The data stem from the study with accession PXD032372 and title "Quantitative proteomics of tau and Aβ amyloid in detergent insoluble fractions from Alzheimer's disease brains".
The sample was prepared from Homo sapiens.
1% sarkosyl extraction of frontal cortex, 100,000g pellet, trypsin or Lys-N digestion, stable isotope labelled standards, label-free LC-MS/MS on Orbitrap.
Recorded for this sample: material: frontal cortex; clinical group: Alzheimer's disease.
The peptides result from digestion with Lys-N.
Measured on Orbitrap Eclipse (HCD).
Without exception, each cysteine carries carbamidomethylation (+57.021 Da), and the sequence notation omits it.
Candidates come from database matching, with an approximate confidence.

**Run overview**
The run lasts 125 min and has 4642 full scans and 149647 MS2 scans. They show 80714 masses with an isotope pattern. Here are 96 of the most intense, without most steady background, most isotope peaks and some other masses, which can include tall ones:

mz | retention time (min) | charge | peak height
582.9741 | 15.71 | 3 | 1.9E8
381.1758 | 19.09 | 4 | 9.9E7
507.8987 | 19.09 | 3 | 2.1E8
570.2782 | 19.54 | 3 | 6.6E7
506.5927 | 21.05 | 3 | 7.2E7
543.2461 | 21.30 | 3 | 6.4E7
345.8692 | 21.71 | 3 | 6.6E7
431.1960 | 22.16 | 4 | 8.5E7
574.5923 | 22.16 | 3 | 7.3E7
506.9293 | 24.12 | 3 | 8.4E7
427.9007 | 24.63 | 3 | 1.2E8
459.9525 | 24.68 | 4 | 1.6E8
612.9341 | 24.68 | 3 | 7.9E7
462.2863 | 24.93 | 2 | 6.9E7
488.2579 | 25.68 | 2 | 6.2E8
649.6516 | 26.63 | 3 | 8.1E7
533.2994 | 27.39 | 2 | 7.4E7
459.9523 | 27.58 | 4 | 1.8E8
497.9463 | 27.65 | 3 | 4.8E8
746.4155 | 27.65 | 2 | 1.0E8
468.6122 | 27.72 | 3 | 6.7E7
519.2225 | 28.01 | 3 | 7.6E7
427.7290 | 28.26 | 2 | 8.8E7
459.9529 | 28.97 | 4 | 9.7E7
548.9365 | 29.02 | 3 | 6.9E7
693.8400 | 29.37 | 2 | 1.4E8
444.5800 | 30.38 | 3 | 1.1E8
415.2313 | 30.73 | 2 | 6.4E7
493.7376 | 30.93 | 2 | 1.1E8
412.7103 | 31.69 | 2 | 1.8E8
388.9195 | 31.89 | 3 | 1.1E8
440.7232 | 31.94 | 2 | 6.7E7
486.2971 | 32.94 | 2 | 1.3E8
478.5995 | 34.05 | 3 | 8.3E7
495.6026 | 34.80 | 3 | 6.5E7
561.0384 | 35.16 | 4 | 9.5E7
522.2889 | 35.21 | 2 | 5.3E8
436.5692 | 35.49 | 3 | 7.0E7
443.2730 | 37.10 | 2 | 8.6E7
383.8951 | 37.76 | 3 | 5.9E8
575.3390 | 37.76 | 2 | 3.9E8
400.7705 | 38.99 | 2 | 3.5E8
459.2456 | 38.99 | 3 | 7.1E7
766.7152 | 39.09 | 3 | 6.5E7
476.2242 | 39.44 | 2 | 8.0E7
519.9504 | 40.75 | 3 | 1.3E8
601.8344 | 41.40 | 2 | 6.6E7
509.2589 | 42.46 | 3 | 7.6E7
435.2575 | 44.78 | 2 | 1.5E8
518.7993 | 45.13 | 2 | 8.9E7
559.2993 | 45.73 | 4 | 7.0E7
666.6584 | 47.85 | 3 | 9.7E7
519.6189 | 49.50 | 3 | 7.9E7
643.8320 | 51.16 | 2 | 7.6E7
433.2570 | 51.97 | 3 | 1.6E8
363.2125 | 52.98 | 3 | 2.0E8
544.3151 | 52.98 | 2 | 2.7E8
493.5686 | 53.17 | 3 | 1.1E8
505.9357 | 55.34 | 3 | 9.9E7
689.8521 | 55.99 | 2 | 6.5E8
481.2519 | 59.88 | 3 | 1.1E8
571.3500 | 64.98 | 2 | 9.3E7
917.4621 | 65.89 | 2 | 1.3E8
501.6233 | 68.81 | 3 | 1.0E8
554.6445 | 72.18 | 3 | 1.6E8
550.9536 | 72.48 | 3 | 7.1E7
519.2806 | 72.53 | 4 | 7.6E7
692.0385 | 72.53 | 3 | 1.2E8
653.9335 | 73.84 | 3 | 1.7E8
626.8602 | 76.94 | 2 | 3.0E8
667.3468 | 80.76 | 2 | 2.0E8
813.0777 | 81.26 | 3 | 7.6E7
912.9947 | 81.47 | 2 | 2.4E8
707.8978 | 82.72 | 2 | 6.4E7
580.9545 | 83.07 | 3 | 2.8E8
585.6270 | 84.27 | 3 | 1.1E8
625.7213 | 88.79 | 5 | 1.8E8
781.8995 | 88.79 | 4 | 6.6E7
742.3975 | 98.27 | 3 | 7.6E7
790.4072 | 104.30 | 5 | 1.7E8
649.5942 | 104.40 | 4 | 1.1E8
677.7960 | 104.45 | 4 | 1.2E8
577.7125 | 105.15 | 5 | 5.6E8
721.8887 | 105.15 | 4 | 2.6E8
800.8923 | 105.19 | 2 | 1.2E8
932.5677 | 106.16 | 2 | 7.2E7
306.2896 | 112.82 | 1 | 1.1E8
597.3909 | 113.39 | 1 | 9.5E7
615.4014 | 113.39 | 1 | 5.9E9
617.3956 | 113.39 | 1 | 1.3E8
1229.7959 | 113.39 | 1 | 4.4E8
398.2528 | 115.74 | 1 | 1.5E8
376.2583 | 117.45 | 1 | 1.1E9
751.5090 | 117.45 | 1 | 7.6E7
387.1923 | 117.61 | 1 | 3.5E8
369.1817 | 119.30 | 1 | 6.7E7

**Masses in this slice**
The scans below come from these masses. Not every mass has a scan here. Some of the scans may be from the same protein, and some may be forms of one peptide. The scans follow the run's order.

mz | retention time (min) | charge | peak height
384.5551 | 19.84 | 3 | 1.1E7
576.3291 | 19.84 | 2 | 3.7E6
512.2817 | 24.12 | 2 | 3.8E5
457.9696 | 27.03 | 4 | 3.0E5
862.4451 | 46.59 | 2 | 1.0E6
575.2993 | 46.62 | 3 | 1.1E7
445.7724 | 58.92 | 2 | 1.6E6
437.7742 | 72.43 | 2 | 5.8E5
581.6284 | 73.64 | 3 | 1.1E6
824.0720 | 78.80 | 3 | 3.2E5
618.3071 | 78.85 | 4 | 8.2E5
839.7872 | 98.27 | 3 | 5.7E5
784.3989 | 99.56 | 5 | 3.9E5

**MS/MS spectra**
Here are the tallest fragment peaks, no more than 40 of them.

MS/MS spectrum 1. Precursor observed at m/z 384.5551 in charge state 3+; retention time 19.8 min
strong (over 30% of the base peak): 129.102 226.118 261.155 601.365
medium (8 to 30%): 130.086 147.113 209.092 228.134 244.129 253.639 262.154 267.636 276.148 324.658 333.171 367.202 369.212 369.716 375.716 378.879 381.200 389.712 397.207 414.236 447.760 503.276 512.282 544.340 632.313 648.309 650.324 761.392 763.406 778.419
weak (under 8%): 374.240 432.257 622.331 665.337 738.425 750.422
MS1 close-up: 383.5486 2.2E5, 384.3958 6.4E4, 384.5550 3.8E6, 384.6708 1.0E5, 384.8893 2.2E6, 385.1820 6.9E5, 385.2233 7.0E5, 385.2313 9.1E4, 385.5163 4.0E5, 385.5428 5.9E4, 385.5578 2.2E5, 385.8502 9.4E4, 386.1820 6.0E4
What each peak is: 147.11 y1 +K | 261.16 y2 +N | 374.24 y3 +I | 544.34 y5 +GL | 601.37 y6 +G | 738.43 y7 +H | 369.72 y7²⁺ | 447.76 y9²⁺ +GV | 512.28 y10²⁺ +E | 414.24 b4 | 276.15 b5²⁺ +H | 665.34 b7 +GG | 333.17 b7²⁺ | 778.42 b8 +L | 389.71 b8²⁺ | 503.28 b10²⁺ +IN | 129.10 y1-H2O | 130.09 y1-NH3 | 244.13 y2-NH3 | 397.21 b4-NH3 | 267.64 b5-NH3²⁺ | 648.31 b7-NH3 | 324.66 b7-NH3²⁺ | 761.39 b8-NH3 | 381.20 b8-NH3²⁺ | 750.42 a8 | 378.88 p-NH3³⁺ | 228.13 int IN
Best hit: KEGVHGGLINK - very strong
Protein: Profilin-1 (PFN1, P07737)

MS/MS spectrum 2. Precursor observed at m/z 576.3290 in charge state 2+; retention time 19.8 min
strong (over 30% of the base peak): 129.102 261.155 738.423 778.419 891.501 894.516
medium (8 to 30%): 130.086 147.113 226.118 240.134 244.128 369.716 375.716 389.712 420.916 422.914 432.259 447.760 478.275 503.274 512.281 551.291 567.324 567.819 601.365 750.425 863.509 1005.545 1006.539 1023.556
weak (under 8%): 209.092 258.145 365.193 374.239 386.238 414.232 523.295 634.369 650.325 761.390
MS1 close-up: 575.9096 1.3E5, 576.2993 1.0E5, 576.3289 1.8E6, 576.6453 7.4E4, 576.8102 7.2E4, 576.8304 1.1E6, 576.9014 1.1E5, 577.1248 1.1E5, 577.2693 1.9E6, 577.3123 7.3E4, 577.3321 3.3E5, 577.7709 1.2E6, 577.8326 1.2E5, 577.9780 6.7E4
Same neutral mass as scan 1, at another charge and at about the same time. The peaks in common include that scan's y1, y2, y3, y6, y7, y7²⁺, y9²⁺ and y10²⁺.
What each peak is: 147.11 y1 +K | 261.16 y2 +N | 374.24 y3 +I | 601.37 y6 +GGL | 738.42 y7 +H | 369.72 y7²⁺ | 894.52 y9 +GV | 447.76 y9²⁺ | 1023.56 y10 +E | 512.28 y10²⁺ | 258.15 b2 +KE | 414.23 b4 +GV | 551.29 b5 +H | 778.42 b8 +GGL | 389.71 b8²⁺ | 891.50 b9 +I | 1005.55 b10 +N | 503.27 b10²⁺ | 129.10 y1-H2O | 130.09 y1-NH3 | 244.13 y2-NH3 | 240.13 b2-H2O | 761.39 b8-NH3 | 386.24 a4 | 523.30 a5 | 750.43 a8 | 863.51 a9 | 567.32 p-H2O²⁺ | 567.82 p-NH3²⁺ | 365.19 int HGGL
Best hit: KEGVHGGLINK - very strong
Protein: Profilin-1 (PFN1, P07737)

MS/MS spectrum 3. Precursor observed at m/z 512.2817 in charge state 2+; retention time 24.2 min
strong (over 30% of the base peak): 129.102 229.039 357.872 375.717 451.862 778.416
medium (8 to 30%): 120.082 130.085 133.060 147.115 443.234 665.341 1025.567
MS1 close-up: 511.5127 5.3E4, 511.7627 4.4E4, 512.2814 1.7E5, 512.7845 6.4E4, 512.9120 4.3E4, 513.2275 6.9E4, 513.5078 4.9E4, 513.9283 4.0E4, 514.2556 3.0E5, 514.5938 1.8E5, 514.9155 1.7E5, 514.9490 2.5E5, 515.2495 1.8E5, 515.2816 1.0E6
Against scan 1, the neutral mass is about 128.09 Da lighter. The peaks in common include scan 1's b7 and b8. Moved by the same mass: that scan's y2 to 133.06 (y1 here).
What each peak is: 133.06 y1 +N | 665.34 b7 | 778.42 b8 +L
Best hit: KEGVHGGLIN - strong
Protein: Profilin-1 (PFN1, P07737)

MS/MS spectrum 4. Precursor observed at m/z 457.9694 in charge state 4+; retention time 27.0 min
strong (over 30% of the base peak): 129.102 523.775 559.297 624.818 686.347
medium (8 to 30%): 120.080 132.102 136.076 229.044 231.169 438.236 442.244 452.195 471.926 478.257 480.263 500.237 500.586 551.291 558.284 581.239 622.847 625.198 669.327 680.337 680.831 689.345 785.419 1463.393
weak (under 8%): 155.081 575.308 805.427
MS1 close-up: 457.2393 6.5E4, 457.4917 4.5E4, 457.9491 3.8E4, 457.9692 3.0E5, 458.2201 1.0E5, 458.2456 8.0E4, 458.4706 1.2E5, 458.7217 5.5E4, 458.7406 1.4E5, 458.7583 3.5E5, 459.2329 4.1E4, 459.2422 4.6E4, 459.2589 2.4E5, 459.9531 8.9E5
What each peak is: 480.26 y7²⁺ | 523.78 y8²⁺ +S | 559.30 y9²⁺ +A | 624.82 y10²⁺ +M | 689.35 y11²⁺ +E | 452.20 b3 +KCY | 581.24 b4 +E | 805.43 y6-NH3 | 680.34 y11-H2O²⁺ | 680.83 y11-NH3²⁺ | 136.08 immonium Y
Best hit: KCYEMASHLRRSQY - strong
Protein: Profilin-1 (PFN1, P07737)

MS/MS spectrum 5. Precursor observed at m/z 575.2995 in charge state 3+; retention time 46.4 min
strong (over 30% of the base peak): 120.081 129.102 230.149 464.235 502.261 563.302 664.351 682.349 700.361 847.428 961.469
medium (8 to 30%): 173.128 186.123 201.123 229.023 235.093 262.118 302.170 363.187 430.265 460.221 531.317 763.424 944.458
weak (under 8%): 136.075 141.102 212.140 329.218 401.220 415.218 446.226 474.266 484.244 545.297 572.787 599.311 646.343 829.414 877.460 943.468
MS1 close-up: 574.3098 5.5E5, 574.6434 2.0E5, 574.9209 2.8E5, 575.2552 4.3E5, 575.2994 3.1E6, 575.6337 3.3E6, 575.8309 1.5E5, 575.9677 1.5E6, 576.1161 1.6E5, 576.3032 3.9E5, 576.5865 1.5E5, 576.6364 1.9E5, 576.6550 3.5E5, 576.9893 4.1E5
What each peak is: 235.09 y2 +TD | 363.19 y3 +K | 464.24 y4 +T | 563.30 y5 +V | 664.35 y6 +T | 763.42 y7 +V | 877.46 y8 +N | 502.26 b6 | 599.31 b7 +P | 700.36 b8 +T | 847.43 b9 +F | 961.47 b10 +N | 446.23 y4-H2O | 545.30 y5-H2O | 646.34 y6-H2O | 682.35 b8-H2O | 829.41 b9-H2O | 415.22 b9-H2O²⁺ | 943.47 b10-H2O | 572.79 b12-NH3²⁺ | 474.27 a6 | 173.13 int VT-CO | 201.12 int VT | 212.14 int TK-H2O | 230.15 int TK | 262.12 int FN | 302.17 int TVT | 329.22 int VTK | 430.27 int TVTK | 460.22 int PTFN | 120.08 immonium F
Best hit: KSTGGAPTFNVTVTKTD - very strong
Protein: Profilin-1 (PFN1, P07737)

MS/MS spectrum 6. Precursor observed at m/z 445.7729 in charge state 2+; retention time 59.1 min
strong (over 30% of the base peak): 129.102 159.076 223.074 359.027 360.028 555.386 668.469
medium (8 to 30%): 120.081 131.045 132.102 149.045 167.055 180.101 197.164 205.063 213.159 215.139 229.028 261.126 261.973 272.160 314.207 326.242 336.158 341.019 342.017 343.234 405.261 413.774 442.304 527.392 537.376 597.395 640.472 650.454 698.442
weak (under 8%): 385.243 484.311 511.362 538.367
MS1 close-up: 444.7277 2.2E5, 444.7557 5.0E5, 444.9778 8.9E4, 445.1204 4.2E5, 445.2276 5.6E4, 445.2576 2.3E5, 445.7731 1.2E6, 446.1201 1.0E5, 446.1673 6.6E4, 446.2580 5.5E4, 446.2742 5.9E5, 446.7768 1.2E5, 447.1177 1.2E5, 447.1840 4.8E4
What each peak is: 223.07 y2 +M[Oxidation]G | 336.16 y3 +L | 343.23 b3 +KTL | 442.30 b4 +V | 555.39 b5 +L | 668.47 b6 +L | 159.08 y2-CH4SO | 205.06 y2-H2O | 272.16 y3-CH4SO | 385.24 y4-CH4SO | 484.31 y5-CH4SO | 597.40 y6-CH4SO | 698.44 y7-CH4SO | 537.38 b5-H2O | 650.45 b6-H2O | 527.39 a5 | 640.47 a6 | 413.77 p-CH4SO²⁺ | 213.16 int LV | 215.14 int TL | 261.13 int LM[Oxidation] | 314.21 int TLV | 326.24 int LVL
Best hit: KTLVLLM[Oxidation]G - very strong
Protein: Profilin-1 (PFN1, P07737)

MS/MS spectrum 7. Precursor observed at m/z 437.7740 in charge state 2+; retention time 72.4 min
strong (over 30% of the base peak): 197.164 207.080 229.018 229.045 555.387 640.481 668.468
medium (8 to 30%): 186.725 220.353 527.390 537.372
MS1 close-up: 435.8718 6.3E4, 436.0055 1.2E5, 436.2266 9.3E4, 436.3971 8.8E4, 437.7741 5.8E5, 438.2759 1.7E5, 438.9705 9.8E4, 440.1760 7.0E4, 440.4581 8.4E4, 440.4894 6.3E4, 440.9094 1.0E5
Compared with scan 6, the neutral mass is about 16.00 Da lighter. Shared peaks include scan 6's b5 and b6. Moved by the same mass: scan 6's y2 to 207.08.
What each peak is: 207.08 y2 +MG | 555.39 b5 | 668.47 b6 +L | 537.37 b5-H2O | 527.39 a5
Best hit: KTLVLLMG - strong
Protein: Profilin-1 (PFN1, P07737)

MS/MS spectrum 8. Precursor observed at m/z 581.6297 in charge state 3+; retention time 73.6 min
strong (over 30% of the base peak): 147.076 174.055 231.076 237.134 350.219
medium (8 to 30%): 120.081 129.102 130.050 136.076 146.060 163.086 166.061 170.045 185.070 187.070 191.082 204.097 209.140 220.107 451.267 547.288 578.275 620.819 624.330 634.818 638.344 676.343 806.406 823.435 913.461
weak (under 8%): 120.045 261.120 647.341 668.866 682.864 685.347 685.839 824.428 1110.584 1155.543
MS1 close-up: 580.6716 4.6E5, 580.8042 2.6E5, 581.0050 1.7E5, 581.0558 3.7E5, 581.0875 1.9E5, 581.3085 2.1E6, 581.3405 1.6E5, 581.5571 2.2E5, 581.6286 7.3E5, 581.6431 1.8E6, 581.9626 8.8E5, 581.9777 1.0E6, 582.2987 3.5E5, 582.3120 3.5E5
What each peak is: 147.08 y1 +Q | 204.10 y2 +G | 261.12 y3 +G | 1155.54 b10 | 578.28 b10²⁺ | 634.82 b11²⁺ +L | 685.35 b12²⁺ +T | 130.05 y1-NH3 | 187.07 y2-NH3 | 120.08 immonium F | 136.08 immonium Y
Best hit: KDRSSFYVN[Deamidated]GLTLGGQ - moderate
Protein: Profilin-1 (PFN1, P07737), if the peptide is right

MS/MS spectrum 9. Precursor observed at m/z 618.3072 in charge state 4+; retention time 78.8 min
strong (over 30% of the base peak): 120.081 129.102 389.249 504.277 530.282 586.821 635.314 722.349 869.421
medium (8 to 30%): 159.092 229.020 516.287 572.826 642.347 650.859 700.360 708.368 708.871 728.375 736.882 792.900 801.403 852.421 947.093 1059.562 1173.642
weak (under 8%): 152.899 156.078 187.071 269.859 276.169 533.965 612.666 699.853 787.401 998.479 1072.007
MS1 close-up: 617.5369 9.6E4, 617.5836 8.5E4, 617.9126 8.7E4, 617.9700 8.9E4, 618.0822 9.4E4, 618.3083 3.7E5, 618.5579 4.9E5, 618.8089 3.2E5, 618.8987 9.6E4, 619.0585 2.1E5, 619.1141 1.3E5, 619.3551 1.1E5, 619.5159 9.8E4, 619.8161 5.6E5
What each peak is: 276.17 y2 +RT | 389.25 y3 +L | 504.28 y4 +D | 635.31 y5 +M | 722.35 y6 +S | 869.42 y7 +F | 998.48 y8 +E | 1059.56 b9 | 530.28 b9²⁺ | 586.82 b10²⁺ +L | 650.86 b11²⁺ +Q | 708.37 b12²⁺ +D | 736.88 b13²⁺ +G | 801.40 b14²⁺ +E | 642.35 b11-NH3²⁺ | 699.85 b12-NH3²⁺ | 728.38 b13-NH3²⁺ | 792.90 b14-NH3²⁺ | 187.07 int GE | 120.08 immonium F | 700.36 b12-NH3²⁺ M+1 | 708.87 b12²⁺ M+1
Best hit: KCSVIRDSLLQDGEFSMDLRT - very strong
Protein: Profilin-1 (PFN1, P07737)

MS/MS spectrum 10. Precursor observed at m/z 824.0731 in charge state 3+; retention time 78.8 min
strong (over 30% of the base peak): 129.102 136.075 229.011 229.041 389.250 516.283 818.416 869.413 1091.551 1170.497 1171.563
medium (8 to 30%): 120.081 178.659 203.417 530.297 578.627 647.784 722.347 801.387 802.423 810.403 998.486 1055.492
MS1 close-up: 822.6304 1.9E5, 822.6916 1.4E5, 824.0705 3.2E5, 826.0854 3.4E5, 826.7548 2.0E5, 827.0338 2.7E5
The same neutral mass as scan 9, in a different charge state and at about the same time. Shared peaks include scan 9's b14²⁺, y3, y6 and y7.
What each peak is: 389.25 y3 +LRT | 722.35 y6 +SMD | 869.41 y7 +F | 1055.49 y9 +GE | 1170.50 y10 +D | 998.49 y17²⁺ | 1091.55 y19²⁺ +SV | 1171.56 y20²⁺ +C | 801.39 b14²⁺ | 120.08 immonium F
Best hit: KCSVIRDSLLQDGEFSMDLRT - strong
Protein: Profilin-1 (PFN1, P07737)

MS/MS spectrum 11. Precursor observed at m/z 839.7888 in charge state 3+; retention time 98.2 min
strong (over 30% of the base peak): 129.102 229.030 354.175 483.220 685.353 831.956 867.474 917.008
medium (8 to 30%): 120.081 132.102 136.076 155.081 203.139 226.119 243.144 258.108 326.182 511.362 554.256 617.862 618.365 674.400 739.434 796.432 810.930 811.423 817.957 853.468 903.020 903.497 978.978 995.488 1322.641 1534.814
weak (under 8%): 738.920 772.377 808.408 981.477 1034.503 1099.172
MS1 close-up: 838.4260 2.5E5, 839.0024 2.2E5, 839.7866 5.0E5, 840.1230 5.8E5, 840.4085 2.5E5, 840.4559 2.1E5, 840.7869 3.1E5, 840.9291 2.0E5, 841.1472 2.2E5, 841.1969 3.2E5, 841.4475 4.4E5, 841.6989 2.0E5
What each peak is: 132.10 y1 +L | 203.14 y2 +A | 685.35 y7 | 511.36 b5 | 617.86 b12²⁺ | 674.40 b13²⁺ +I | 738.92 b14²⁺ +E | 796.43 b15²⁺ +D | 831.96 b16²⁺ +A | 867.47 b17²⁺ +A | 917.01 b18²⁺ +V | 995.49 y20-NH3²⁺ | 155.08 int PG | 226.12 int PGA | 258.11 int QE | 354.18 int PGAQ | 483.22 int PGAQE | 554.26 int PGAQEA
Best hit: KAVLVDLSGTLHIEDAAVPGAQEAL - strong
Protein: Haloacid dehalogenase-like hydrolase domain-containing protein 2 (HDHD2, Q9H0R4)

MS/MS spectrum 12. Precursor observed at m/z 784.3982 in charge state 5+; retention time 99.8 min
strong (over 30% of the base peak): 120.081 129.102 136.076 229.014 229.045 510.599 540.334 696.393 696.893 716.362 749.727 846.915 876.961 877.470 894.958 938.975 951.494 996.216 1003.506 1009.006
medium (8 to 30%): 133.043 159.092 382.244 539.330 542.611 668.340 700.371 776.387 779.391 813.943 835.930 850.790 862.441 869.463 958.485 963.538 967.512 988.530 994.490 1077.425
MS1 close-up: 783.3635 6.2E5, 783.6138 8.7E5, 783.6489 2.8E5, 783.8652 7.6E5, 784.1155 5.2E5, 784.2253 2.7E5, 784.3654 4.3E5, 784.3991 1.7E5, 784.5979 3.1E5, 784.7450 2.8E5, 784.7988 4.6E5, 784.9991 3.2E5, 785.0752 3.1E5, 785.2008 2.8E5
What each peak is: 382.24 y3 +HLL | 696.89 y12²⁺ | 813.94 y14²⁺ +SF | 958.49 y16²⁺ +CE | 1009.01 y17²⁺ +T | 716.36 b12²⁺ | 542.61 b14³⁺ +PP | 894.96 b15²⁺ +Y | 951.49 b16²⁺ +L | 668.34 b17³⁺ +T | 869.46 y15-H2O²⁺ | 120.08 immonium F | 133.04 immonium C(cam) | 136.08 immonium Y
Best hit: KYRASDEEKINPPPYLTCESFPHAVDHILQHLL - strong
Protein: Haloacid dehalogenase-like hydrolase domain-containing protein 2 (HDHD2, Q9H0R4)

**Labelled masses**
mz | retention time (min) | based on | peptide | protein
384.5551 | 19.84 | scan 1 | KEGVHGGLINK | PFN1
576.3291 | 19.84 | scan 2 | KEGVHGGLINK | PFN1
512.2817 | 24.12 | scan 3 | KEGVHGGLIN | PFN1
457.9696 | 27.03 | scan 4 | KCYEMASHLRRSQY | PFN1
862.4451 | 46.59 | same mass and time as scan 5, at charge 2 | KSTGGAPTFNVTVTKTD | PFN1
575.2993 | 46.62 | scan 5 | KSTGGAPTFNVTVTKTD | PFN1
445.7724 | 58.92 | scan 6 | KTLVLLM[Oxidation]G | PFN1
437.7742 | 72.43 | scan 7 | KTLVLLMG | PFN1
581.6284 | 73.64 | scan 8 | KDRSSFYVN[Deamidated]GLTLGGQ (uncertain) | PFN1, if the peptide is right
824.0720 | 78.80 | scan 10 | KCSVIRDSLLQDGEFSMDLRT | PFN1
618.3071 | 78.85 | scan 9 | KCSVIRDSLLQDGEFSMDLRT | PFN1
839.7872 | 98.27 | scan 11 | KAVLVDLSGTLHIEDAAVPGAQEAL | HDHD2
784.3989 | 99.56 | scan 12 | KYRASDEEKINPPPYLTCESFPHAVDHILQHLL | HDHD2

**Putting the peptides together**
- Scans 1, 2, 3, 4, 5, 6, 7, 9 and 10: 6 peptides of Profilin-1 (PFN1, P07737). These scans cover residues 70-140 of its 140 residues. Scan 8 may belong here too.
- Scans 11 and 12: 2 peptides of Haloacid dehalogenase-like hydrolase domain-containing protein 2 (HDHD2, Q9H0R4). These scans cover residues 8-32 and 227-259 of its 259 residues.